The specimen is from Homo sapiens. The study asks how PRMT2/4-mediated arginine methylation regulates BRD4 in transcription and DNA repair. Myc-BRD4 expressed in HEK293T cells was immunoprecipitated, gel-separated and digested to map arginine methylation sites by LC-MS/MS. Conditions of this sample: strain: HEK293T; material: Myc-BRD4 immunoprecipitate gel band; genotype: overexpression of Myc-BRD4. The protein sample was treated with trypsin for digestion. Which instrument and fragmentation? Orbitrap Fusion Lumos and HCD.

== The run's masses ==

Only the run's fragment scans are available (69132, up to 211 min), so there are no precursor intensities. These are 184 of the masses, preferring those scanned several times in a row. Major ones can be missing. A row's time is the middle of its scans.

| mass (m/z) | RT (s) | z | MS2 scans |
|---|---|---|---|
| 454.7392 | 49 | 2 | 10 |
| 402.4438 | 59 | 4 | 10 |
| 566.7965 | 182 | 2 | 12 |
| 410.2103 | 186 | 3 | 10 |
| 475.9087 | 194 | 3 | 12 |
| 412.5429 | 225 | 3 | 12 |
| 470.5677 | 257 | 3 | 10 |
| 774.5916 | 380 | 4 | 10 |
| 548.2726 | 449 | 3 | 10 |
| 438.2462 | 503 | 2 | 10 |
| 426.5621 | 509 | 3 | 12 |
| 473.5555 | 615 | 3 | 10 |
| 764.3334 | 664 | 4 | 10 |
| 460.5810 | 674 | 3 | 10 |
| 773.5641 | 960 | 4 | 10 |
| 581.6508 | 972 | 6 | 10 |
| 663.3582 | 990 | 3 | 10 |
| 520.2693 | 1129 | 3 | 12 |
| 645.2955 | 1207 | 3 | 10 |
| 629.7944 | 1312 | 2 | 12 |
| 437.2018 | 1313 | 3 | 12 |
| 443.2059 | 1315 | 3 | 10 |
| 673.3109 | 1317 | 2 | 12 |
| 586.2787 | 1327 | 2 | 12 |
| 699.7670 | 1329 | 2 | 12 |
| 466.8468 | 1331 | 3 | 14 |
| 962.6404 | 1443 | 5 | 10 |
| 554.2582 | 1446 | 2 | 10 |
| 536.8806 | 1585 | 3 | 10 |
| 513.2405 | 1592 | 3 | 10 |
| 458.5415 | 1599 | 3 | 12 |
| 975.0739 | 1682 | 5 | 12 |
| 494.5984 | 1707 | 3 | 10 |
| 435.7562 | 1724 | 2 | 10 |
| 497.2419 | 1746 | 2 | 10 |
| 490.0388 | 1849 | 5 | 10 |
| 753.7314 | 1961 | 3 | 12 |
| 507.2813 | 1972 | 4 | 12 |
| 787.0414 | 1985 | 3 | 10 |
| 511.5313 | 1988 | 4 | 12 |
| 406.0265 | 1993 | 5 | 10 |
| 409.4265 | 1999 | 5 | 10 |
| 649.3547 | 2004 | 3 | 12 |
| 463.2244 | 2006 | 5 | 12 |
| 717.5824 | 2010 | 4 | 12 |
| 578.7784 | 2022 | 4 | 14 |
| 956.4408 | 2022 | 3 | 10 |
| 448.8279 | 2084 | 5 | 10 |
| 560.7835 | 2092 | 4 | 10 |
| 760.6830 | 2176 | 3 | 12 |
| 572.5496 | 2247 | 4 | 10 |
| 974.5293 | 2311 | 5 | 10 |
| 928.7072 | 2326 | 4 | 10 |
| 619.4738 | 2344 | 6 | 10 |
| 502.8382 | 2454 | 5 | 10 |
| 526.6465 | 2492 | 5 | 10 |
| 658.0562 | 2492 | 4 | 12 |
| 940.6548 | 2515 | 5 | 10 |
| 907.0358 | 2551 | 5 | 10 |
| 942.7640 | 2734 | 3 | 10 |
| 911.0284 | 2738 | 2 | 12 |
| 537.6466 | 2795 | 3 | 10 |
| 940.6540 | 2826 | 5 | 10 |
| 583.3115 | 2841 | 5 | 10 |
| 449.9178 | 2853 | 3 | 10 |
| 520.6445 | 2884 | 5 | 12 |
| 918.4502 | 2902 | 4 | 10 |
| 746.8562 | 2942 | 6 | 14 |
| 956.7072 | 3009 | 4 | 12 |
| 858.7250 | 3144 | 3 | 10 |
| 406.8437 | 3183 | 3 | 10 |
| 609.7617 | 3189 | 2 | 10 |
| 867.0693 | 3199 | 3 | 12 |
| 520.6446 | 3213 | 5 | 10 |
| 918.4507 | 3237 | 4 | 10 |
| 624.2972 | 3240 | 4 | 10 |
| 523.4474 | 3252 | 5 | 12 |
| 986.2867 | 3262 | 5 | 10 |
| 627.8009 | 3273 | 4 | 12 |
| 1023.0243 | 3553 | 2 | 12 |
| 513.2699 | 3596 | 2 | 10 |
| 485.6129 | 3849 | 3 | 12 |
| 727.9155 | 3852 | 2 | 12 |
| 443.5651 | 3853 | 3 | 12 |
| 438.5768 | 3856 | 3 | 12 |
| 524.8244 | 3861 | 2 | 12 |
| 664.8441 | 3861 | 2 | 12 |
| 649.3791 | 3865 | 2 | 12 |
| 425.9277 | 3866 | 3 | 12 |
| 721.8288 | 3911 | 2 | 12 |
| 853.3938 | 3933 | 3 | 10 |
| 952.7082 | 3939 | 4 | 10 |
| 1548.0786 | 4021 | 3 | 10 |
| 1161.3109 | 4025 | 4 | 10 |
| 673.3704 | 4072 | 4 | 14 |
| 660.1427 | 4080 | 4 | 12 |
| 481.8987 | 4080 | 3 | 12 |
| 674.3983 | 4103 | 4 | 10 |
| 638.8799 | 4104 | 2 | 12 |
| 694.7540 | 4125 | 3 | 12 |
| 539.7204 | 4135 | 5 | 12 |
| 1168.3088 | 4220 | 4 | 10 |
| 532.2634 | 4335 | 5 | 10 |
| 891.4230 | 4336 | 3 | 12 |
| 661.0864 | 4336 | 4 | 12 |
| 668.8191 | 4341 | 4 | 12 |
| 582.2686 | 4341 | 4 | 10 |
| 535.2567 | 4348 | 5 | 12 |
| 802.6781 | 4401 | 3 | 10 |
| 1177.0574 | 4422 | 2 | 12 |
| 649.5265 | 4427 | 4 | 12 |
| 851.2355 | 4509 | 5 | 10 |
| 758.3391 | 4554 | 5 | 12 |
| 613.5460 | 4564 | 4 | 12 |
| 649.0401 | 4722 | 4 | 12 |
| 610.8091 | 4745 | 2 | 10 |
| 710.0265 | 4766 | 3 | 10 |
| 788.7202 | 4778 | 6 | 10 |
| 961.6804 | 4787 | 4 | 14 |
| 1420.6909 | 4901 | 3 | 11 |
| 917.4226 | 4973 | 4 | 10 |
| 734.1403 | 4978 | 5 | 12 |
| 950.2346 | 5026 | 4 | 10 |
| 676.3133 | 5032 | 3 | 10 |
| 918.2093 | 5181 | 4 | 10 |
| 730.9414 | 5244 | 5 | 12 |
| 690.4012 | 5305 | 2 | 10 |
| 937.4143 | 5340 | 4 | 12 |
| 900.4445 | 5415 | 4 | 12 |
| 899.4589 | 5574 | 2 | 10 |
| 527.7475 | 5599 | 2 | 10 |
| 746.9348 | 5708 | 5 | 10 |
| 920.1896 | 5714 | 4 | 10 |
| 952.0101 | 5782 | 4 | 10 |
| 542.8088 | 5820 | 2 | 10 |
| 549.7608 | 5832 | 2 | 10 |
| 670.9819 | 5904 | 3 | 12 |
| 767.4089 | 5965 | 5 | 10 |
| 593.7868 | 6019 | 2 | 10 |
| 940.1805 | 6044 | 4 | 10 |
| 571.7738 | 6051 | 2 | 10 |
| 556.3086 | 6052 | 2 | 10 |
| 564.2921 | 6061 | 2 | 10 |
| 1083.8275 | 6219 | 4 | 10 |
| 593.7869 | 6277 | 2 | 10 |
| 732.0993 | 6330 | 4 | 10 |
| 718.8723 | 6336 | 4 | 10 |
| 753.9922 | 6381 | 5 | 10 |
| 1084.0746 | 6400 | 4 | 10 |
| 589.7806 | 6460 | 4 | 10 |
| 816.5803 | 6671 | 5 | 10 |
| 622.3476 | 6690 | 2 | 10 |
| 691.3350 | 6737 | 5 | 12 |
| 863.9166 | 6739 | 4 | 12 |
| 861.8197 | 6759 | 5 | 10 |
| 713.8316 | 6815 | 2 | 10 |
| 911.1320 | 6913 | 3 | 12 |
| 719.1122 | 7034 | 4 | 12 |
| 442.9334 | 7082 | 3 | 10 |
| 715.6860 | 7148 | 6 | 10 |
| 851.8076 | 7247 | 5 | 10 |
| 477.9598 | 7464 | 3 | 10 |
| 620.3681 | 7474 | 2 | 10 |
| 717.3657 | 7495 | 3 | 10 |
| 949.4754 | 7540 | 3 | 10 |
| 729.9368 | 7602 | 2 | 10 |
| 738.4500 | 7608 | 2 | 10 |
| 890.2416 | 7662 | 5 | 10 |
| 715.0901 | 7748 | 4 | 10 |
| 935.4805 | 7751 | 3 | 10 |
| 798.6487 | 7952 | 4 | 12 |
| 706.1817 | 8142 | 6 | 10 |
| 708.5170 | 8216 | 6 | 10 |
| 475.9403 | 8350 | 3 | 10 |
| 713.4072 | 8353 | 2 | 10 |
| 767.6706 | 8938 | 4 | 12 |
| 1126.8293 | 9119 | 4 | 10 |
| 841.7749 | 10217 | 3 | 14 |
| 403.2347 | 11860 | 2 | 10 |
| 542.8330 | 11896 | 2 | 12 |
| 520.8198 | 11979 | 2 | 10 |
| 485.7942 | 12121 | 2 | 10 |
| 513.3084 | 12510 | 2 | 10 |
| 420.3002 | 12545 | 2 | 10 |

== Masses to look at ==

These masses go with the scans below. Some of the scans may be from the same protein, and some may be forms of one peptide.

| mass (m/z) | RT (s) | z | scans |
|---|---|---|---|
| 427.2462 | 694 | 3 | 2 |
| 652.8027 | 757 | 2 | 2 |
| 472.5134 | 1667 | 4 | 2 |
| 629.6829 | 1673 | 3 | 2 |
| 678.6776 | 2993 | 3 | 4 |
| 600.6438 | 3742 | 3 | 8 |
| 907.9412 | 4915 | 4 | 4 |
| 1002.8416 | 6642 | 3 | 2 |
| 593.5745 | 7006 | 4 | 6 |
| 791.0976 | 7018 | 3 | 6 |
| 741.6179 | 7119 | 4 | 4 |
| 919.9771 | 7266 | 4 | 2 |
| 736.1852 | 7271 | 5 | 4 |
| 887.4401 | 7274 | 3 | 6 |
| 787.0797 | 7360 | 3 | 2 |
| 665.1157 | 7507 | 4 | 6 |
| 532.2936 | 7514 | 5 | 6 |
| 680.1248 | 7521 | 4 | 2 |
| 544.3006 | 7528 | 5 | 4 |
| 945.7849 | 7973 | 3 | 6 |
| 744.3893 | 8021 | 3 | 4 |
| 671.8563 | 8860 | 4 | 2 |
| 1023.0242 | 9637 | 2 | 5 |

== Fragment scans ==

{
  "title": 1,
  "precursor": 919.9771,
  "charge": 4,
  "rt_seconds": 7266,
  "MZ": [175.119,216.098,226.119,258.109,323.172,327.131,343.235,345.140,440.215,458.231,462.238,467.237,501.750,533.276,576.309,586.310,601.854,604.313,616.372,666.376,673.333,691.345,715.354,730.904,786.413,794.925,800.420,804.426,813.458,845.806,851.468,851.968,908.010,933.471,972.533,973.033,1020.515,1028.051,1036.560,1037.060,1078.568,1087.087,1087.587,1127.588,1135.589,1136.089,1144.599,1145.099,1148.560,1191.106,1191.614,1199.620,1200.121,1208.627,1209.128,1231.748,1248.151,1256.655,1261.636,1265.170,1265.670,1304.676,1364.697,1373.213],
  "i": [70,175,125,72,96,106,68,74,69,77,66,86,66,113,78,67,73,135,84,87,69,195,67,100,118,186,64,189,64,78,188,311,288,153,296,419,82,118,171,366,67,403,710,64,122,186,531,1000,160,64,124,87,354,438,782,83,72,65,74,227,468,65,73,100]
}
Possible identities:
1) FAKDAASLESQLQDTQELLQEETRQKLNLSSR (99%)
Protein: Myosin-10 (MYH10, P35580)
Interpreted peaks: y1 175.119; y5 576.309; y10++ 601.854; y11++ 666.376; y12++ 730.904; y13++ 794.925; y14++ 851.468; y15++ 908.010; y16++ 972.533; y17++ 1036.560; y18++ 1087.087; y19++ 1144.599; y20++ 1208.627; y21++ 1265.170; b4 462.238; b5 533.276; b6 604.313; b7 691.345; b8 804.426; b9 933.471; b9++ 467.237; b10 1020.515; b11 1148.560; b12 1261.636; y17-NH3++ 1028.051; y18-NH3++ 1078.568; y19-H2O++ 1135.589; y19-NH3++ 1136.089; y20-H2O++ 1199.620; y20-NH3++ 1200.121; y21-NH3++ 1256.655; b7-H2O 673.333; b8-H2O 786.413; b9-H2O++ 458.231; b10-H2O++ 501.750; int SQ 216.098; int QE 258.109; int ESQ-H2O 327.131; int ESQ 345.140; y14++ M+1 851.968; y16++ M+1 973.033; y17++ M+1 1037.060; y18++ M+1 1087.587; y19++ M+1 1145.099; y20++ M+1 1209.128; y21++ M+1 1265.670

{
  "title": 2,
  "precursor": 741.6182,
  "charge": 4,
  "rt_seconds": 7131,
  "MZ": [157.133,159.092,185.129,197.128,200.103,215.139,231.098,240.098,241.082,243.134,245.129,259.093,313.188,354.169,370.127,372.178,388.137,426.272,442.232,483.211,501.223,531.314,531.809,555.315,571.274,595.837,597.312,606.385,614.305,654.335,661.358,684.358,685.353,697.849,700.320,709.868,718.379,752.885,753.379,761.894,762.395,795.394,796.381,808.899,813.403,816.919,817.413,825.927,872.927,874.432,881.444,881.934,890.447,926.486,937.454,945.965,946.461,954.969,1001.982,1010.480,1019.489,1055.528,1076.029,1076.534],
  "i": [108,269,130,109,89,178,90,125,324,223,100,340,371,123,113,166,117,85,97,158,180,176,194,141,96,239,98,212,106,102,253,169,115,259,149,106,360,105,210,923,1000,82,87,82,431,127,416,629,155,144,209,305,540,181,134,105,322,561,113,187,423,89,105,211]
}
Possible identities:
1) IAQLEEELEEEQSNMELLNDRFRK (99%)
Protein: Myosin-10 (MYH10, P35580)
Interpreted peaks: y4 606.385; y8++ 531.314; y9++ 595.837; y10++ 661.358; y11++ 718.379; y12++ 761.894; y13++ 825.927; y14++ 890.447; y15++ 954.969; y16++ 1019.489; y17++ 1076.029; b2 185.129; b3 313.188; b4 426.272; b5 555.315; b6 684.358; b7 813.403; b8 926.486; b9 1055.528; y11-NH3++ 709.868; y12-H2O++ 752.885; y12-NH3++ 753.379; y13-H2O++ 816.919; y13-NH3++ 817.413; y14-H2O++ 881.444; y14-NH3++ 881.934; y15-H2O++ 945.965; y15-NH3++ 946.461; y16-H2O++ 1010.480; b7-H2O 795.394; b7-NH3 796.381; a2 157.133; int AQ 200.103; int LE-CO 215.139; int EE-CO 231.098; int EE-H2O 241.082; int LE 243.134; int EE 259.093; int LEE-H2O 354.169; int EEE-H2O 370.127; int LEE 372.178; int EEE 388.137; int AQLE 442.232; int LEEE 501.223; y12++ M+1 762.395; y17++ M+1 1076.534

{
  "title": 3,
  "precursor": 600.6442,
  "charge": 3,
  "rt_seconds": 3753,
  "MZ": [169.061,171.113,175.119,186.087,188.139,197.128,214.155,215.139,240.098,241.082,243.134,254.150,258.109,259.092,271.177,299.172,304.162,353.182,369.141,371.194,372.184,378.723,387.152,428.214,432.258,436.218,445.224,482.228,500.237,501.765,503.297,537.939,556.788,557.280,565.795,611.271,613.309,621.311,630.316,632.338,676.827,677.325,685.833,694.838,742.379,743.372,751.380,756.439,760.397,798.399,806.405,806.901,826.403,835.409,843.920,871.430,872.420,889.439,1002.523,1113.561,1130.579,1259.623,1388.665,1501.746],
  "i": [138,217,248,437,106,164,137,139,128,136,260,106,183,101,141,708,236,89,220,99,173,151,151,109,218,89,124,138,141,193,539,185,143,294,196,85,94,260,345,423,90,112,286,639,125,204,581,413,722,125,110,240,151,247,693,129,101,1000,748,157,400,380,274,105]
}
Possible identities:
1) IGQLEEQLEQEAKER (99%)
Protein: Myosin-10 (MYH10, P35580)
Interpreted peaks: y1 175.119; y2 304.162; y3 432.258; y4 503.297; y5 632.338; y6 760.397; y7 889.439; y7++ 445.224; y8 1002.523; y8++ 501.765; y9 1130.579; y9++ 565.795; y10 1259.623; y10++ 630.316; y11 1388.665; y11++ 694.838; y12 1501.746; y12++ 751.380; y14++ 843.920; b2 171.113; b3 299.172; b7 798.399; y6-H2O 742.379; y6-NH3 743.372; y6-NH3++ 372.184; y7-H2O 871.430; y7-NH3 872.420; y7-H2O++ 436.218; y9-NH3 1113.561; y9-H2O++ 556.788; y9-NH3++ 557.280; y10-H2O++ 621.311; y11-H2O++ 685.833; y13-H2O++ 806.405; y13-NH3++ 806.901; y14-NH3++ 835.409; a3 271.177; int GQ 186.087; int LE-CO 215.139; int EQ-H2O 240.098; int EE-H2O 241.082; int LE 243.134; int EQ 258.109; int EE 259.092; int QLE-H2O 353.182; int EEQ-H2O 369.141; int QLE 371.194; int EEQ 387.152; int GQLE 428.214; int QLEE 500.237

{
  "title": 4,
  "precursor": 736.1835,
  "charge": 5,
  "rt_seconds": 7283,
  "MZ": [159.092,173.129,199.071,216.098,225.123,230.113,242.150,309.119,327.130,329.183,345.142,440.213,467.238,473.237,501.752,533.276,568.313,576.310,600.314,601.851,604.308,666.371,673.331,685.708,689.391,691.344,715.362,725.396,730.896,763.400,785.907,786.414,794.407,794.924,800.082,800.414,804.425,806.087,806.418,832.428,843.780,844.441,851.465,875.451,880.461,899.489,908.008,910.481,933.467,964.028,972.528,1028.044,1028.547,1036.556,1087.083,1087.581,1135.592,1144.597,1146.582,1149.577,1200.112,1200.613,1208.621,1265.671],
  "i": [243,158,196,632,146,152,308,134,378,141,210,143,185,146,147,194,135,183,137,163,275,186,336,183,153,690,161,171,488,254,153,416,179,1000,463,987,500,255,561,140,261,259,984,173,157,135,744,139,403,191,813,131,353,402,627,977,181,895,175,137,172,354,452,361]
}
The same neutral mass as scan 1, at another charge and at about the same time. Recurring here: that scan's y13++, y14++, y15++, y16++, y17++, y18++, y19++ and y20++.
Possible identities:
1) FAKDAASLESQLQDTQELLQEETRQKLNLSSR (99%)
Protein: Myosin-10 (MYH10, P35580)
Interpreted peaks: y5 576.310; y6 689.391; y10++ 601.851; y11++ 666.371; y12++ 730.896; y13++ 794.924; y14++ 851.465; y15++ 908.008; y16++ 972.528; y17++ 1036.556; y18++ 1087.083; y19++ 1144.597; y19+++ 763.400; y20++ 1208.621; y20+++ 806.087; y21+++ 843.780; b5 533.276; b6 604.308; b7 691.344; b8 804.425; b9 933.467; b9++ 467.238; y15-NH3++ 899.489; y17-NH3++ 1028.044; y19-H2O++ 1135.592; y20-NH3++ 1200.112; b7-H2O 673.331; b8-H2O 786.414; b10-H2O++ 501.752; int SQ 216.098; int TQ 230.113; int QL 242.150; int ESQ-H2O 327.130; int SQL 329.183; int ESQ 345.142; y20+++ M+1 806.418; y18++ M+1 1087.581; y20-NH3++ M+1 1200.613

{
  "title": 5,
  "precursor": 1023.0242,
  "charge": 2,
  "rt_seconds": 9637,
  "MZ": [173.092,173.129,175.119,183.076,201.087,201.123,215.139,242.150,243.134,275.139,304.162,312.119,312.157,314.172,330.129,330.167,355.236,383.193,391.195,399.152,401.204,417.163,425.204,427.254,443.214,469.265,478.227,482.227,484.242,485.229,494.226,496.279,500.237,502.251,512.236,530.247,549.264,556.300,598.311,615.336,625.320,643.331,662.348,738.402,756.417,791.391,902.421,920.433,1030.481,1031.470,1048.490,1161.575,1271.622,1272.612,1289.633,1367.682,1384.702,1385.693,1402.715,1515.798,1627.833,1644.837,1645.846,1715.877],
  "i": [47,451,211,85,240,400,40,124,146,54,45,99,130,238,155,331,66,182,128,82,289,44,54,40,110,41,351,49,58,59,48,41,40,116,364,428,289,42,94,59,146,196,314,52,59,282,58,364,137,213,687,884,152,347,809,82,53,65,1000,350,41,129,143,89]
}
Possible identities:
1) SLEAEILQLQEELASSER (99%)
Protein: Myosin-10 (MYH10, P35580)
Interpreted peaks: y1 175.119; y2 304.162; y3 391.195; y4 478.227; y5 549.264; y6 662.348; y7 791.391; y8 920.433; y9 1048.490; y10 1161.575; y11 1289.633; y12 1402.715; y13 1515.798; y14 1644.837; y15 1715.877; b2 201.123; b3 330.167; b4 401.204; b5 530.247; b6 643.331; b7 756.417; y8-H2O 902.421; y9-H2O 1030.481; y9-NH3 1031.470; y11-H2O 1271.622; y11-NH3 1272.612; y12-H2O 1384.702; y12-NH3 1385.693; y14-NH3 1627.833; b3-H2O 312.157; b4-H2O 383.193; b5-H2O 512.236; b6-H2O 625.320; b7-H2O 738.402; a2 173.129; a5 502.251; a6 615.336; int EA-CO 173.092; int EA-H2O 183.076; int EA 201.087; int LE-CO 215.139; int LQ 242.150; int LE 243.134; int EAE-H2O 312.119; int LEA 314.172; int EAE 330.129; int ILQ 355.236; int AEIL 427.254; int LEAE 443.214; int LQEE 500.237; y14 M+1 1645.846

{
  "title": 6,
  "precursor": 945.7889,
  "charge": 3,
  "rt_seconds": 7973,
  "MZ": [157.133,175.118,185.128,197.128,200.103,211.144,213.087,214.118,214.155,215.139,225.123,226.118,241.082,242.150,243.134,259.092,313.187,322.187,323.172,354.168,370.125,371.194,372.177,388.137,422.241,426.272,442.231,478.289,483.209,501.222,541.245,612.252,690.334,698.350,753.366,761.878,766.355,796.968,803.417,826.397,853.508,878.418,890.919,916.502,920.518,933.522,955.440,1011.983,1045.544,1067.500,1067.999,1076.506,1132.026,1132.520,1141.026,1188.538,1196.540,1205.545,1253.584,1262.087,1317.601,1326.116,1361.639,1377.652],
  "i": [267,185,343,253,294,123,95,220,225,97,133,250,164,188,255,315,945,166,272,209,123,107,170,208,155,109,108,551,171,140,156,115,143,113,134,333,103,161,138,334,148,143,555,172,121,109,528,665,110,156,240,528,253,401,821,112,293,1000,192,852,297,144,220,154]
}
Relative to scan 2, this peptide measures about 128.10 Da lighter. Shared peaks include scan 2's b2, b3 and b4. Shifted by that mass, divided by the ion's charge: that scan's y4 to 478.289 (y3 here), y13++ to 761.878 (y12++ here), y14++ to 826.397 (y13++ here), y15++ to 890.919 (y14++ here), y16++ to 955.440 (y15++ here).
Possible identities:
1) IAQLEEELEEEQSNMELLNDRFR (99%)
Protein: Myosin-10 (MYH10, P35580)
Interpreted peaks: y1 175.118; y2 322.187; y3 478.289; y7 933.522; y12++ 761.878; y13++ 826.397; y14++ 890.919; y15++ 955.440; y16++ 1011.983; y17++ 1076.506; y18++ 1141.026; y19++ 1205.545; y20++ 1262.087; y21++ 1326.116; y22++ 1361.639; b2 185.128; b3 313.187; b4 426.272; y5-NH3 690.334; y6-NH3 803.417; y7-NH3 916.502; y8-NH3 1045.544; y11-NH3 1377.652; y12-NH3++ 753.366; y17-H2O++ 1067.500; y17-NH3++ 1067.999; y18-H2O++ 1132.026; y18-NH3++ 1132.520; y19-H2O++ 1196.540; y20-NH3++ 1253.584; y21-NH3++ 1317.601; a2 157.133; int AQ 200.103; int QL-CO 214.155; int LE-CO 215.139; int LE-H2O 225.123; int EE-H2O 241.082; int QL 242.150; int LE 243.134; int EE 259.092; int LEE-H2O 354.168; int EEE-H2O 370.125; int QLE 371.194; int LEE 372.177; int EEE 388.137; int AQLE 442.231; int LEEE 501.222

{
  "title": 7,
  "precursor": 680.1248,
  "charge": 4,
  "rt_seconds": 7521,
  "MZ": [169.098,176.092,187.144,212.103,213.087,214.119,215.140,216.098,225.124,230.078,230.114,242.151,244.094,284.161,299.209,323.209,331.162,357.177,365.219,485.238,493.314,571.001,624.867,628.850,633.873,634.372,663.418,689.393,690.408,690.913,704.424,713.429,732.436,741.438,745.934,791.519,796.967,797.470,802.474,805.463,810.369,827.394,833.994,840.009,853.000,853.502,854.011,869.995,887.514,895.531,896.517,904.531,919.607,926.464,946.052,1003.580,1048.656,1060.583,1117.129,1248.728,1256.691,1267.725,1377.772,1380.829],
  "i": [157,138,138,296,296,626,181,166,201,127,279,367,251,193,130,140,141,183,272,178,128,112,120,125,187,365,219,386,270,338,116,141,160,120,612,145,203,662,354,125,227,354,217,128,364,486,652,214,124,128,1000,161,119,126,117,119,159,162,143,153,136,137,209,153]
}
Possible identities:
1) LQNELDNVSTLLEEAEKKGIKFAK (99%)
Protein: Myosin-10 (MYH10, P35580)
Interpreted peaks: y3 365.219; y4 493.314; y6 663.418; y7 791.519; y8 919.607; y9 1048.656; y11 1248.728; y11++ 624.867; y12 1377.772; y12++ 689.393; y13++ 745.934; y14++ 802.474; y15++ 853.000; y16++ 896.517; y17++ 946.052; y19++ 1060.583; y20++ 1117.129; b2 242.151; b4 485.238; b7 827.394; b8 926.464; y16-H2O++ 887.514; b2-NH3 225.124; b7-NH3 810.369; int TL-CO 187.144; int NV 214.119; int TL 215.140; int NE-CO 216.098; int DN 230.078; int NE 244.094; int KGI 299.209; int NEL 357.177; y15++ M+1 853.502; y15++ M+2 854.011

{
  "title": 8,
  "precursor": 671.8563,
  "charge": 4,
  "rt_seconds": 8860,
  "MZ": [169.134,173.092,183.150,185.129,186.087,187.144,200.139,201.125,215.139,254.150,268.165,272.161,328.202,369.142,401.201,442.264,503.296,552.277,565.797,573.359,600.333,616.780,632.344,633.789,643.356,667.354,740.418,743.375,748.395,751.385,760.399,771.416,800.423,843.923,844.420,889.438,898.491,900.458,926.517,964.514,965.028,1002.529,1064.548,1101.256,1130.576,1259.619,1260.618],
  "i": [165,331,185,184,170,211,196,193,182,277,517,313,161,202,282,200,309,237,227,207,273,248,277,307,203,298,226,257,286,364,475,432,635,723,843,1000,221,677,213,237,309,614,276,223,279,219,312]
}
Relative to scan 3, this peptide measures about 884.49 Da heavier. Recurring here: that scan's y6, y7, y8, y9, y9++, y10, y12++ and y14++.
Possible identities:
1) ATISALEAKIGQLEEQLEQEAKER (99%)
Protein: Myosin-10 (MYH10, P35580)
Interpreted peaks: y4 503.296; y5 632.344; y6 760.399; y7 889.438; y8 1002.529; y9 1130.576; y9++ 565.797; y10 1259.619; y12++ 751.385; y14++ 843.923; y15++ 900.458; y16++ 964.514; y16+++ 643.356; y18++ 1064.548; y20+++ 771.416; y21+++ 800.423; b2 173.092; b17++ 898.491; y6-NH3 743.375; b3-H2O 268.165; p-H2O++++ 667.354; int AL 185.129; int GQ 186.087; int TI-CO 187.144; int AK 200.139; int IS 201.125; int TI 215.139; int ISA-H2O 254.150; int ISA 272.161; y14++ M+1 844.420; y10 M+1 1260.618

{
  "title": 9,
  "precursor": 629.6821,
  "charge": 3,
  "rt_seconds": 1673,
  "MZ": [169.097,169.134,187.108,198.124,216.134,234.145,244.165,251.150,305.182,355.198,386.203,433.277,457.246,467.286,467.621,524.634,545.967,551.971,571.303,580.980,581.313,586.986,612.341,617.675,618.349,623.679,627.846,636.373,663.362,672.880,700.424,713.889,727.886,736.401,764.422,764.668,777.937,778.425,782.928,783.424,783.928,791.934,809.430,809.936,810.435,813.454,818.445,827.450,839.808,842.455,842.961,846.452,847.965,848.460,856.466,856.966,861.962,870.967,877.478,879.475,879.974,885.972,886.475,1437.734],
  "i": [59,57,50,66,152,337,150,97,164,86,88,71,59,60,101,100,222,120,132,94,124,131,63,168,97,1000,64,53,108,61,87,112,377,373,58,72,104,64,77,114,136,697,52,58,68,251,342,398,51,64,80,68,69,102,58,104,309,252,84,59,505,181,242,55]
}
Possible identities:
1) VSEGDRLRVELAEKASK (99%)
Protein: Myosin-10 (MYH10, P35580)
Interpreted peaks: y2 234.145; y3 305.182; y4 433.277; y12++ 700.424; y14+++ 524.634; b2 187.108; b8++ 457.246; b10++ 571.303; b11++ 627.846; b12++ 663.362; b13++ 727.886; b14++ 791.934; b15++ 827.450; b16++ 870.967; y2-H2O 216.134; y14-NH3++ 777.937; y15-NH3++ 842.455; y16-NH3++ 885.972; b2-H2O 169.097; b13-NH3 1437.734; b14-H2O++ 782.928; b14-NH3++ 783.424; b15-H2O++ 818.445; b16-H2O++ 861.962; p-H2O+++ 623.679; b14-NH3++ M+1 783.928; y15-NH3++ M+1 842.961; y16-NH3++ M+1 886.475

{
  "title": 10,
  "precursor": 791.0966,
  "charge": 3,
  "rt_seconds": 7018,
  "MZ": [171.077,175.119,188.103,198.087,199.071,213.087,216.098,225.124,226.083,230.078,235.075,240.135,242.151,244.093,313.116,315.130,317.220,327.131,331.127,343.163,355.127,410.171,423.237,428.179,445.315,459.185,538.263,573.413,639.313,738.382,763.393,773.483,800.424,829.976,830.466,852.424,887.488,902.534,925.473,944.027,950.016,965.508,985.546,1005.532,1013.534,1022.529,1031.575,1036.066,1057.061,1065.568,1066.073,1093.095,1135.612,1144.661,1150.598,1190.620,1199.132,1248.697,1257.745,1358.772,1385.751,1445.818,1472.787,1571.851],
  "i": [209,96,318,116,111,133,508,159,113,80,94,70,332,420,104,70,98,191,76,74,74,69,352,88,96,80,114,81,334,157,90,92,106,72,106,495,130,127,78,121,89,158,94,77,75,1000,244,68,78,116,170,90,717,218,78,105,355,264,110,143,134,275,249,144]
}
Relative to scan 7, the neutral mass is about 346.20 Da lighter. Shared peaks include scan 7's b2. Moved by the same mass: that scan's y6 to 317.220 (y3 here), y7 to 445.315 (y4 here), y8 to 573.413 (y5 here), y11 to 902.534 (y8 here), y12 to 1031.575 (y9 here).
Possible identities:
1) LQNELDNVSTLLEEAEKKGIK (99%)
Protein: Myosin-10 (MYH10, P35580)
Interpreted peaks: y3 317.220; y4 445.315; y5 573.413; y7 773.483; y8 902.534; y9 1031.575; y10 1144.661; y11 1257.745; y13 1445.818; y15++ 829.976; y16++ 887.488; y17++ 944.027; y19++ 1065.568; b2 242.151; y19-NH3++ 1057.061; b2-NH3 225.124; int LDN 343.163; y19++ M+1 1066.073
Probable second peptide in the scan: NTDQASM(ox)PDNTAAQKVSHLLGINVTDFTR (4+), giving y1 175.119; b2 216.098; b3 331.127; y3 423.237; b4 459.185; y4 538.263; y5 639.313; y6 738.382; y7 852.424; y8 965.508; y9 1022.529; y10 1135.612; y11 1248.697; y12 1385.751; y13 1472.787; y14 1571.851

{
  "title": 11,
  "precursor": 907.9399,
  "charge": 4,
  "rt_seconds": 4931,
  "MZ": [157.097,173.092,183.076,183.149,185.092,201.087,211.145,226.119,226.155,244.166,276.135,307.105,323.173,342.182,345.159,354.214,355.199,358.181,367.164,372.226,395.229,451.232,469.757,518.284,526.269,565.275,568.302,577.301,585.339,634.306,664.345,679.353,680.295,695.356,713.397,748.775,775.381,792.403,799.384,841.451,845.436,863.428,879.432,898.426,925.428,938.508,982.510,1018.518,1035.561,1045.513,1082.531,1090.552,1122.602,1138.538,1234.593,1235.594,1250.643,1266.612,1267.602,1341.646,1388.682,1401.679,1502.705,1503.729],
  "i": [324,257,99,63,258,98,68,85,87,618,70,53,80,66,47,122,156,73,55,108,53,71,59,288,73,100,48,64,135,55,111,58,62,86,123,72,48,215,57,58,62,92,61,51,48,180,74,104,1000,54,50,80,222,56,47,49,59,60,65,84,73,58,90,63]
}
Possible identities: no peptide assigned

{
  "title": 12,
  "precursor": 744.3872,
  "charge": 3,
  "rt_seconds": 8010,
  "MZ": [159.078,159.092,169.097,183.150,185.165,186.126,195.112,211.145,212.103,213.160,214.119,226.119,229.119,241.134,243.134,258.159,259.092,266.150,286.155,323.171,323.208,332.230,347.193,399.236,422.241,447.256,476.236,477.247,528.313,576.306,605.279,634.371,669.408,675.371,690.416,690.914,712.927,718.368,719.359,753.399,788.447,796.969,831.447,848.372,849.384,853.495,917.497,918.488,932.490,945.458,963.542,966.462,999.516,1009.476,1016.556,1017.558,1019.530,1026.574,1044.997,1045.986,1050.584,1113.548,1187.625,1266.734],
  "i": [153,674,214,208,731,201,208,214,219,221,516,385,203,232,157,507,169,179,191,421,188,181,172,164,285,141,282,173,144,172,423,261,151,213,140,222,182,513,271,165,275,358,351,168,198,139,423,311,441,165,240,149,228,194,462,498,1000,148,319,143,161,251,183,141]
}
Possible identities:
1) ASKLQNELDNVSTLLEEAEK (99%)
Protein: Myosin-10 (MYH10, P35580)
Interpreted peaks: y3 347.193; y4 476.236; y5 605.279; y6 718.368; y7 831.447; y8 932.490; y9 1019.530; b2 159.078; b5 528.313; b9 999.516; b10 1113.548; b7-H2O 753.399

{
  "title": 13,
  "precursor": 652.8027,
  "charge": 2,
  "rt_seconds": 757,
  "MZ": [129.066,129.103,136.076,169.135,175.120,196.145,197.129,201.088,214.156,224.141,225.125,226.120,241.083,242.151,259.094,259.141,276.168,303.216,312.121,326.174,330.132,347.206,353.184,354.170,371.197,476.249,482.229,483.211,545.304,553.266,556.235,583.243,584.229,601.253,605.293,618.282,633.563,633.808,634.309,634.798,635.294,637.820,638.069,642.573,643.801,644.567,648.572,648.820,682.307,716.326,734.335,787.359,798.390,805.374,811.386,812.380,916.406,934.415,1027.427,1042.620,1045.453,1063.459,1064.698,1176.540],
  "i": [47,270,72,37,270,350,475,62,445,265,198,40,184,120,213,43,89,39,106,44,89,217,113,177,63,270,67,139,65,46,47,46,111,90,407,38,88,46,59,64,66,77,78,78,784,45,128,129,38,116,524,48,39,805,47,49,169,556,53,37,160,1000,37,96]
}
Possible identities:
1) QLEEAEEEATR (99%)
Protein: Myosin-10 (MYH10, P35580)
Interpreted peaks: y1 175.120; y2 276.168; y3 347.206; y4 476.249; y5 605.293; y6 734.335; y7 805.374; y8 934.415; y9 1063.459; y10 1176.540; b2 242.151; b3 371.197; y2-NH3 259.141; y6-H2O 716.326; y7-H2O 787.359; y8-H2O 916.406; y9-H2O 1045.453; b2-H2O 224.141; b2-NH3 225.125; b3-H2O 353.184; b3-NH3 354.170; b4-H2O 482.229; b4-NH3 483.211; b5-H2O 553.266; b6-H2O 682.307; a2 214.156; p-H2O++ 643.801; int EA 201.088; int EE-H2O 241.083; int EE 259.094; int EEA-H2O 312.121; int EEA 330.132

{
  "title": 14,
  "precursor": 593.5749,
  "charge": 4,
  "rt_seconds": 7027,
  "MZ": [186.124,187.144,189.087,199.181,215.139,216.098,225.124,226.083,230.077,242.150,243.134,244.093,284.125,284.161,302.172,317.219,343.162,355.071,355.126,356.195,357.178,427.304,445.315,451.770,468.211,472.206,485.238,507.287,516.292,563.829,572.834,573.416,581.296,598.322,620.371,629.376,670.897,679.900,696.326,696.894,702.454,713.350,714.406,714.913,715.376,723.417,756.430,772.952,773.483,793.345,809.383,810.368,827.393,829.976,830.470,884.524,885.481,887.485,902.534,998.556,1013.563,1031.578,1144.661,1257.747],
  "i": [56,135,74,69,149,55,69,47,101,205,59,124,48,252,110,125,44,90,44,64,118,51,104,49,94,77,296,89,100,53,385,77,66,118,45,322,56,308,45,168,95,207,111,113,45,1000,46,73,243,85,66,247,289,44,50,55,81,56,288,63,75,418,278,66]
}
Same neutral mass as scan 10, at another charge and at about the same time. The peaks in common include scan 10's y4, y5, y8, y9, y10, y11, y15++ and y16++.
Possible identities:
1) LQNELDNVSTLLEEAEKKGIK (99%)
Protein: Myosin-10 (MYH10, P35580)
Interpreted peaks: y3 317.219; y4 445.315; y5 573.416; y6 702.454; y8 902.534; y8++ 451.770; y9 1031.578; y9++ 516.292; y10 1144.661; y10++ 572.834; y11 1257.747; y11++ 629.376; y12++ 679.900; y13++ 723.417; y14++ 772.952; y15++ 829.976; y16++ 887.485; b2 242.150; b3 356.195; b4 485.238; b5 598.322; b6 713.350; b7 827.393; y4-H2O 427.304; y8-H2O 884.524; y9-H2O 1013.563; y9-H2O++ 507.287; y10-H2O++ 563.829; y11-H2O++ 620.371; y12-H2O++ 670.897; y13-H2O++ 714.406; b2-NH3 225.124; b4-NH3 468.211; b5-NH3 581.296; b6-NH3 696.326; b7-H2O 809.383; b7-NH3 810.368; int KG 186.124; int TL-CO 187.144; int ST 189.087; int TL 215.139; int NE-CO 216.098; int NE-H2O 226.083; int DN 230.077; int EL 243.134; int NE 244.093; int STL-H2O 284.161; int STL 302.172; int LDN 343.162; int NEL 357.178; int NELD 472.206; y13-H2O++ M+1 714.913

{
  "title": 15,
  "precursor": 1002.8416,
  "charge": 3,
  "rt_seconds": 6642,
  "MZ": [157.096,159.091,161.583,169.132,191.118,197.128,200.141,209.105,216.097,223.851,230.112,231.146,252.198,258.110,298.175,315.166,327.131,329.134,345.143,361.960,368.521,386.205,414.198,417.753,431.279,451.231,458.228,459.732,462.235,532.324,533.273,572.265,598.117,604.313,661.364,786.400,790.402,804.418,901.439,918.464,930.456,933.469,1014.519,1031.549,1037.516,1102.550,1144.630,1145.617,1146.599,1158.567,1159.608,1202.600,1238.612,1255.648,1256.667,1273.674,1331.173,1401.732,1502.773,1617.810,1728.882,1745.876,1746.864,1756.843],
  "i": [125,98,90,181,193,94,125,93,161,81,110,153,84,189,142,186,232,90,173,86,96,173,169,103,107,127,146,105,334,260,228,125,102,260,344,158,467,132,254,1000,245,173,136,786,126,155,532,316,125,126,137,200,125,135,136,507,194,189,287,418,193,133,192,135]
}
Relative to scan 1, this peptide measures about 670.38 Da lighter. Recurring here: scan 1's b4, b5, b6, b8 and b9. Moved by the same mass, divided by the ion's charge: scan 1's y13++ to 459.732 (y7++ here).
Possible identities:
1) FAKDAASLESQLQDTQELLQEETRQK (99%)
Protein: Myosin-10 (MYH10, P35580)
Interpreted peaks: y3 431.279; y4 532.324; y5 661.364; y6 790.402; y7 918.464; y7++ 459.732; y8 1031.549; y9 1144.630; y10 1273.674; y11 1401.732; y12 1502.773; y13 1617.810; y14 1745.876; y17++ 1037.516; y19++ 1158.567; b4 462.235; b5 533.273; b6 604.313; b8 804.418; b9 933.469; y7-NH3 901.439; y8-NH3 1014.519; y10-H2O 1255.648; y10-NH3 1256.667; b8-H2O 786.400; b9-H2O++ 458.228; a2 191.118; int AK 200.141; int SQ 216.097; int TQ 230.112; int QE 258.110; int AKD 315.166; int ESQ-H2O 327.131; int ESQ 345.143; int AKDA 386.205

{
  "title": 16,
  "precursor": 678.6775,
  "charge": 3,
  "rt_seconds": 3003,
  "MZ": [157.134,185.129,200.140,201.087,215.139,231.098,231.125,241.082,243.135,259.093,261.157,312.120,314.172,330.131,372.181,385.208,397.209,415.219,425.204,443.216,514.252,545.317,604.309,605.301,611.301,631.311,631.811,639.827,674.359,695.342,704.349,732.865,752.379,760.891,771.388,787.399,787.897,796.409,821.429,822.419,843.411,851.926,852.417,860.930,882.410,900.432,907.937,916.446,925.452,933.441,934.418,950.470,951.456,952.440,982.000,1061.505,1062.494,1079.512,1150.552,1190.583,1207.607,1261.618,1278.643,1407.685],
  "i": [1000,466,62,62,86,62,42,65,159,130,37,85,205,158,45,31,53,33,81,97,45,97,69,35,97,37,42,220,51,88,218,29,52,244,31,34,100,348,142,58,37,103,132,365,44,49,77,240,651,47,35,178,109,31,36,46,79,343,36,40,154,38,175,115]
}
Possible identities:
1) ALEEALEAKEEFERQNK (99%)
Protein: Myosin-10 (MYH10, P35580)
Interpreted peaks: y2 261.157; y4 545.317; y5 674.359; y6 821.429; y7 950.470; y8 1079.512; y9 1207.607; y9++ 604.309; y10 1278.643; y10++ 639.827; y11 1407.685; y11++ 704.349; y12++ 760.891; y13++ 796.409; y14++ 860.930; y15++ 925.452; y16++ 982.000; b2 185.129; b3 314.172; b4 443.216; b5 514.252; y7-NH3 933.441; y8-H2O 1061.505; y8-NH3 1062.494; y9-NH3 1190.583; y10-NH3 1261.618; y10-NH3++ 631.311; y11-H2O++ 695.342; y12-NH3++ 752.379; y13-H2O++ 787.399; y13-NH3++ 787.897; y14-H2O++ 851.926; y14-NH3++ 852.417; y15-H2O++ 916.446; b4-H2O 425.204; a2 157.134; a4 415.219; int AK 200.140; int EA 201.087; int LE-CO 215.139; int EE-CO 231.098; int EE-H2O 241.082; int LE 243.135; int EE 259.093; int EEA-H2O 312.120; int EEA 330.131; int ALEA 385.208; y10-NH3++ M+1 631.811

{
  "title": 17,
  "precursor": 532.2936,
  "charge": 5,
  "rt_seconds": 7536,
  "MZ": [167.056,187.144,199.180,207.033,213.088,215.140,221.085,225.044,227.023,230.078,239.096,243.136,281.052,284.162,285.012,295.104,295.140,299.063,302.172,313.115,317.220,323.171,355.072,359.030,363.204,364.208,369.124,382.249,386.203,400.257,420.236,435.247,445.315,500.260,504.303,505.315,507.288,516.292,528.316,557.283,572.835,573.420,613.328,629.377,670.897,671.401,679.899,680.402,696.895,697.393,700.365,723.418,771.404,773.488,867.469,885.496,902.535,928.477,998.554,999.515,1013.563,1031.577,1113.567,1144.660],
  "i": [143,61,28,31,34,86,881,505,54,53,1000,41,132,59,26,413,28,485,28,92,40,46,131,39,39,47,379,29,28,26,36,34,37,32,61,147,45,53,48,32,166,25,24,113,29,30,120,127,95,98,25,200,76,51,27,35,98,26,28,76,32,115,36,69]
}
Relative to scan 14, this peptide measures about 286.16 Da heavier. The peaks in common include scan 14's y8, y9, y9++, y10, y10++, y11++, y12++ and y13++. Shifted by that mass: that scan's b2 to 528.316 (b5 here), b4 to 771.404 (b7 here), b6 to 999.515 (b9 here), b7 to 1113.567 (b10 here).
Possible identities:
1) ASKLQNELDNVSTLLEEAEKKGIK (99%)
Protein: Myosin-10 (MYH10, P35580)
Interpreted peaks: y3 317.220; y4 445.315; y7 773.488; y8 902.535; y9 1031.577; y9++ 516.292; y10 1144.660; y10++ 572.835; y11++ 629.377; y12++ 679.899; y13++ 723.418; b4 400.257; b5 528.316; b7 771.404; b7++ 386.203; b9 999.515; b9++ 500.260; b10 1113.567; b10++ 557.283; y9-H2O 1013.563; y9-H2O++ 507.288; y12-H2O++ 670.897; b4-H2O 382.249; b8-NH3 867.469; int STL-H2O 284.162; int STL 302.172; y12-H2O++ M+1 671.401; y12++ M+1 680.402

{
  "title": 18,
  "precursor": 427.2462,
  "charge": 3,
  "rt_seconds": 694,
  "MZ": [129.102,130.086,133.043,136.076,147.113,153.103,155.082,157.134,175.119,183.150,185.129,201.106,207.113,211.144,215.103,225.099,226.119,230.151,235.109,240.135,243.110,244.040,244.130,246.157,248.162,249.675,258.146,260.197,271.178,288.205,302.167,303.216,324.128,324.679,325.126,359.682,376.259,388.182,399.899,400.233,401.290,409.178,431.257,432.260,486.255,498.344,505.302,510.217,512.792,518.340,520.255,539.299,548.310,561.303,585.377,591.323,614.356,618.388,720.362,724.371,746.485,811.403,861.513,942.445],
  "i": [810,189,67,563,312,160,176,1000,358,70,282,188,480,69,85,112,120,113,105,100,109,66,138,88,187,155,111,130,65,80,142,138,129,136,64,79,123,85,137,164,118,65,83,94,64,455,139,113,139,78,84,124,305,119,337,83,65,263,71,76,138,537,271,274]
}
Possible identities:
1) ALAYDKLEKTK (99%)
Protein: Myosin-10 (MYH10, P35580)
Interpreted peaks: y1 147.113; y2 248.162; y3 376.259; y4 505.302; y5 618.388; y6 746.485; y7 861.513; y7++ 431.257; y8++ 512.792; y9++ 548.310; b2 185.129; y1-H2O 129.102; y1-NH3 130.086; y2-H2O 230.151; y9-H2O++ 539.299; a2 157.134; imm(Y) 136.076

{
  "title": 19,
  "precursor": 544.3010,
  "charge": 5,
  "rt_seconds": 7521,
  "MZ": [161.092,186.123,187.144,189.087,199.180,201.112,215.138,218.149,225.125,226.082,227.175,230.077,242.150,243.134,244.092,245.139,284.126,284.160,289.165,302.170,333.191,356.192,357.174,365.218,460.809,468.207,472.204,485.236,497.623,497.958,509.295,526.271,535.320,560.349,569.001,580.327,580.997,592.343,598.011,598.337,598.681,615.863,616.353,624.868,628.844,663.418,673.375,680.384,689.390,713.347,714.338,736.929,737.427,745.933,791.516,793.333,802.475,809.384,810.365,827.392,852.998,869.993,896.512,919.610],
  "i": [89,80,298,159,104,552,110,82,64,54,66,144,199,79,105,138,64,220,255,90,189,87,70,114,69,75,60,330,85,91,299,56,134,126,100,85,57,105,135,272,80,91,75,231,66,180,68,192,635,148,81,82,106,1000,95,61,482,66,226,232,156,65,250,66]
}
Same neutral mass as scan 7, in a different charge state and at about the same time. Shared peaks include that scan's y7, y8, y11++, y12++, y13++, y14++, y15++ and y16++.
Possible identities:
1) LQNELDNVSTLLEEAEKKGIKFAK (99%)
Protein: Myosin-10 (MYH10, P35580)
Interpreted peaks: y2 218.149; y3 365.218; y6 663.418; y7 791.516; y8 919.610; y10++ 560.349; y11++ 624.868; y12++ 689.390; y13++ 745.933; y13+++ 497.623; y14++ 802.475; y14+++ 535.320; y15++ 852.998; y15+++ 569.001; y16++ 896.512; y16+++ 598.011; b2 242.150; b3 356.192; b4 485.236; b6 713.347; b7 827.392; y11-H2O++ 615.863; y11-NH3++ 616.353; y12-H2O++ 680.384; y13-H2O++ 736.929; b2-NH3 225.125; b4-NH3 468.207; b7-H2O 809.384; b7-NH3 810.365; int ST-CO 161.092; int KG 186.123; int TL-CO 187.144; int ST 189.087; int LL-CO 199.180; int TL 215.138; int NE-H2O 226.082; int LL 227.175; int DN 230.077; int EL 243.134; int NE 244.092; int STL-H2O 284.160; int STL 302.170; int NEL 357.174; int NELD 472.204; y13+++ M+1 497.958; y13-H2O++ M+1 737.427

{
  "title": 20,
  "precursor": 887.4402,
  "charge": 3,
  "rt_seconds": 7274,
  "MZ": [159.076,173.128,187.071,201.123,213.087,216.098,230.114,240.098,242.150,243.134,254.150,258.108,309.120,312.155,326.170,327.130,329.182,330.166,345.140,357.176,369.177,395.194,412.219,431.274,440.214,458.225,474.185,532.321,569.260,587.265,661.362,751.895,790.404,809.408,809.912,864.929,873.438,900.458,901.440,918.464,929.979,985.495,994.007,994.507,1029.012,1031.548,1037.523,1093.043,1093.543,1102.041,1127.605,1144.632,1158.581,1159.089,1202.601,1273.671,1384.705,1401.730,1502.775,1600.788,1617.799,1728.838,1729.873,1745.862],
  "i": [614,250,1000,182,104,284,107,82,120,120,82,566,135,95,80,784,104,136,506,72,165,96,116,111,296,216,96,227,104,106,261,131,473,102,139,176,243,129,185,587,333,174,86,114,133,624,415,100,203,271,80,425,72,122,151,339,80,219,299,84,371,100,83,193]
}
Against scan 15, this peptide measures about 346.20 Da lighter. Shared peaks include scan 15's y9, y10, y11, y12, y13, y14, y17++ and y19++. Moved by the same mass: scan 15's b5 to 187.071 (b2 here), b6 to 258.108 (b3 here), b8 to 458.225 (b5 here), b9 to 587.265 (b6 here).
Possible identities:
1) DAASLESQLQDTQELLQEETRQK (99%)
Protein: Myosin-10 (MYH10, P35580)
Interpreted peaks: y3 431.274; y4 532.321; y5 661.362; y6 790.404; y7 918.464; y8 1031.548; y9 1144.632; y10 1273.671; y11 1401.730; y12 1502.775; y12++ 751.895; y13 1617.799; y13++ 809.408; y14 1745.862; y14++ 873.438; y15++ 929.979; y16++ 994.007; y17++ 1037.523; y18++ 1102.041; y19++ 1158.581; b2 187.071; b3 258.108; b4 345.140; b5 458.225; b6 587.265; y7-H2O 900.458; y7-NH3 901.440; y9-NH3 1127.605; y11-NH3 1384.705; y13-NH3 1600.788; y14-NH3 1728.838; y14-NH3++ 864.929; y16-NH3++ 985.495; y17-NH3++ 1029.012; y18-H2O++ 1093.043; b3-H2O 240.098; b4-H2O 327.130; b5-H2O 440.214; b6-H2O 569.260; a2 159.076; a3 230.114; int SL-CO 173.128; int SL 201.123; int SQ 216.098; int QL 242.150; int LE 243.134; int SLE-H2O 312.155; int SQL 329.182; int SLE 330.166; int LQD 357.176; int DTQE 474.185; y13++ M+1 809.912; y16++ M+1 994.507; y18-H2O++ M+1 1093.543; y19++ M+1 1159.089

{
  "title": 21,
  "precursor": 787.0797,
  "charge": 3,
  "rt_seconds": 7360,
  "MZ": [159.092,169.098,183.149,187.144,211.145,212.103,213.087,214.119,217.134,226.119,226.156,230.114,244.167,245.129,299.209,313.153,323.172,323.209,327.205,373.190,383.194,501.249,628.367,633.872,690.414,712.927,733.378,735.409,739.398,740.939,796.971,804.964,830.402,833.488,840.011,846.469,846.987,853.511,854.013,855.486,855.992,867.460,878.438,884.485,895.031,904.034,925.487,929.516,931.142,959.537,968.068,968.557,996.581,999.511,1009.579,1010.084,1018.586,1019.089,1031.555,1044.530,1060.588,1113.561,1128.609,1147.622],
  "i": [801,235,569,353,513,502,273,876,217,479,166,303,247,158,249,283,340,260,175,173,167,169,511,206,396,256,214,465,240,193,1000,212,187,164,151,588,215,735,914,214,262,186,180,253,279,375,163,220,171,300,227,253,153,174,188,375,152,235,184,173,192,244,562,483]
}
Compared with scan 12, this peptide measures about 128.08 Da heavier. Shared peaks include that scan's b9 and b10. Moved by the same mass: scan 12's y7 to 959.537 (y8 here), y8 to 1060.588 (y9 here), y9 to 1147.622 (y10 here).
Possible identities:
1) ASKLQNELDNVSTLLEEAEKK (90%)
Protein: Myosin-10 (MYH10, P35580)
Interpreted peaks: y6 733.378; y7 846.469; y8 959.537; y9 1060.588; y10 1147.622; b8 884.485; b9 999.511; b10 1113.561; b8-NH3 867.460

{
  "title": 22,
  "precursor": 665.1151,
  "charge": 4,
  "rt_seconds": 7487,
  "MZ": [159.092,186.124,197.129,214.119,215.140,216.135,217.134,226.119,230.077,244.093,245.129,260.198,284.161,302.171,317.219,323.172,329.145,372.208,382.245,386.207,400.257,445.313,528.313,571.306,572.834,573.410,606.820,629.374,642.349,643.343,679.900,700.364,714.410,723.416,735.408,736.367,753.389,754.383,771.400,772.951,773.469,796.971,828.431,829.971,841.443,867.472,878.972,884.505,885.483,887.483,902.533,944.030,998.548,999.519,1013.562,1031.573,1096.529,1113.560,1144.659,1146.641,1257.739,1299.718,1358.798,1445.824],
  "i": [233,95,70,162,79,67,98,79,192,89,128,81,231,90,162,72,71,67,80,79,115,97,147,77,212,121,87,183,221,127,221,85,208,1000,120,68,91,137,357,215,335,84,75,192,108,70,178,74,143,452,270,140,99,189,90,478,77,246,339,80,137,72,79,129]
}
Same neutral mass as scan 17, in a different charge state. Shared peaks include that scan's y4, y8, y9, y10, y10++, y11++, y12++ and y13++.
Possible identities:
1) ASKLQNELDNVSTLLEEAEKKGIK (99%)
Protein: Myosin-10 (MYH10, P35580)
Interpreted peaks: y2 260.198; y3 317.219; y4 445.313; y5 573.410; y8 902.533; y9 1031.573; y10 1144.659; y10++ 572.834; y11 1257.739; y11++ 629.374; y12 1358.798; y12++ 679.900; y13 1445.824; y13++ 723.416; y14++ 772.951; y15++ 829.971; y16++ 887.483; y17++ 944.030; b4 400.257; b5 528.313; b6 642.349; b7 771.400; b7++ 386.207; b9 999.519; b10 1113.560; b11++ 606.820; y9-H2O 1013.562; y13-H2O++ 714.410; y16-NH3++ 878.972; b4-H2O 382.245; b7-NH3 754.383; b8-NH3 867.472; b10-NH3 1096.529; int KG 186.124; int TL-H2O 197.129; int NV 214.119; int TL 215.140; int SK 216.135; int DN 230.077; int NE 244.093; int STL-H2O 284.161; int STL 302.171; int DNV 329.145

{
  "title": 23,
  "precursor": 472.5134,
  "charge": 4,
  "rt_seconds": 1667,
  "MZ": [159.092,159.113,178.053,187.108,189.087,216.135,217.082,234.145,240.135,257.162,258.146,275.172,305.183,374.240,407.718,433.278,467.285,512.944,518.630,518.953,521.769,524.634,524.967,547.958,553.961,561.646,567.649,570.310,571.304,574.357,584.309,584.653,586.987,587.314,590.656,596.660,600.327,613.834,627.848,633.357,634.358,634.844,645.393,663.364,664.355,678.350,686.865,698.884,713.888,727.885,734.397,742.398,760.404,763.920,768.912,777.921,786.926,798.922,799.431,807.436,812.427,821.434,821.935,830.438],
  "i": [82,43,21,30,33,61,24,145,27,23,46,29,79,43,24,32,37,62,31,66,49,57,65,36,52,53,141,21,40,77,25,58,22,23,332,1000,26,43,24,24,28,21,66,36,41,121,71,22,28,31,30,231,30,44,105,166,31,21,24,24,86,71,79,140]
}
The same neutral mass as scan 9, in a different charge state and at about the same time. Recurring here: that scan's b10++, b11++, b12++, b13++, y2, y3, y4 and y14+++.
Possible identities:
1) VSEGDRLRVELAEKASK (99%)
Protein: Myosin-10 (MYH10, P35580)
Interpreted peaks: y2 234.145; y3 305.183; y4 433.278; y6 633.357; y12+++ 467.285; y14+++ 524.634; y15+++ 567.649; y16+++ 596.660; b2 187.108; b10++ 571.304; b11++ 627.848; b12++ 663.364; b13++ 727.885; y2-H2O 216.135; a2 159.113; int SE-CO 189.087; int SE 217.082; int EK-H2O 240.135; int EK 258.146; y14+++ M+1 524.967

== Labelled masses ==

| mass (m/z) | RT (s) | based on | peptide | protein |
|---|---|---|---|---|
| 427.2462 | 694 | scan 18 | ALAYDKLEKTK | MYH10 |
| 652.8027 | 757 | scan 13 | QLEEAEEEATR | MYH10 |
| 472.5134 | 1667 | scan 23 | VSEGDRLRVELAEKASK | MYH10 |
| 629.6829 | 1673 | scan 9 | VSEGDRLRVELAEKASK | MYH10 |
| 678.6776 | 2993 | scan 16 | ALEEALEAKEEFERQNK | MYH10 |
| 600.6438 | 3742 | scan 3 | IGQLEEQLEQEAKER | MYH10 |
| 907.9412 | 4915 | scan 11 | not assigned | - |
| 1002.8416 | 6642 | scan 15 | FAKDAASLESQLQDTQELLQEETRQK | MYH10 |
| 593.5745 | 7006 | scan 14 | LQNELDNVSTLLEEAEKKGIK | MYH10 |
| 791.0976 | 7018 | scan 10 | LQNELDNVSTLLEEAEKKGIK | MYH10 |
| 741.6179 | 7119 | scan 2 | IAQLEEELEEEQSNMELLNDRFRK | MYH10 |
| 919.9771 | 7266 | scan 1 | FAKDAASLESQLQDTQELLQEETRQKLNLSSR | MYH10 |
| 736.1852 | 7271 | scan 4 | FAKDAASLESQLQDTQELLQEETRQKLNLSSR | MYH10 |
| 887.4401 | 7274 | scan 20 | DAASLESQLQDTQELLQEETRQK | MYH10 |
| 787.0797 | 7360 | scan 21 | ASKLQNELDNVSTLLEEAEKK | MYH10 |
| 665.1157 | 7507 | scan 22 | ASKLQNELDNVSTLLEEAEKKGIK | MYH10 |
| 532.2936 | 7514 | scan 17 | ASKLQNELDNVSTLLEEAEKKGIK | MYH10 |
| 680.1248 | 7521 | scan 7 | LQNELDNVSTLLEEAEKKGIKFAK | MYH10 |
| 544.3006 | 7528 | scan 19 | LQNELDNVSTLLEEAEKKGIKFAK | MYH10 |
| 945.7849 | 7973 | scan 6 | IAQLEEELEEEQSNMELLNDRFR | MYH10 |
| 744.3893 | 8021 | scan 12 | ASKLQNELDNVSTLLEEAEK | MYH10 |
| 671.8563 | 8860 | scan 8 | ATISALEAKIGQLEEQLEQEAKER | MYH10 |
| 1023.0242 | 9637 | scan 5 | SLEAEILQLQEELASSER | MYH10 |

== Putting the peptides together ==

- Scans 1, 2, 3, 4, 5, 6, 7, 8, 9, 10, 12, 13, 14, 15, 16, 17, 18, 19, 20, 21, 22 and 23: 17 peptides of Myosin-10 (MYH10, P35580). These scans cover residues 1268-1337, 1412-1422, 1491-1507, 1684-1701, 1738-1761, 1814-1837 and 1885-1895 of its 1976 residues.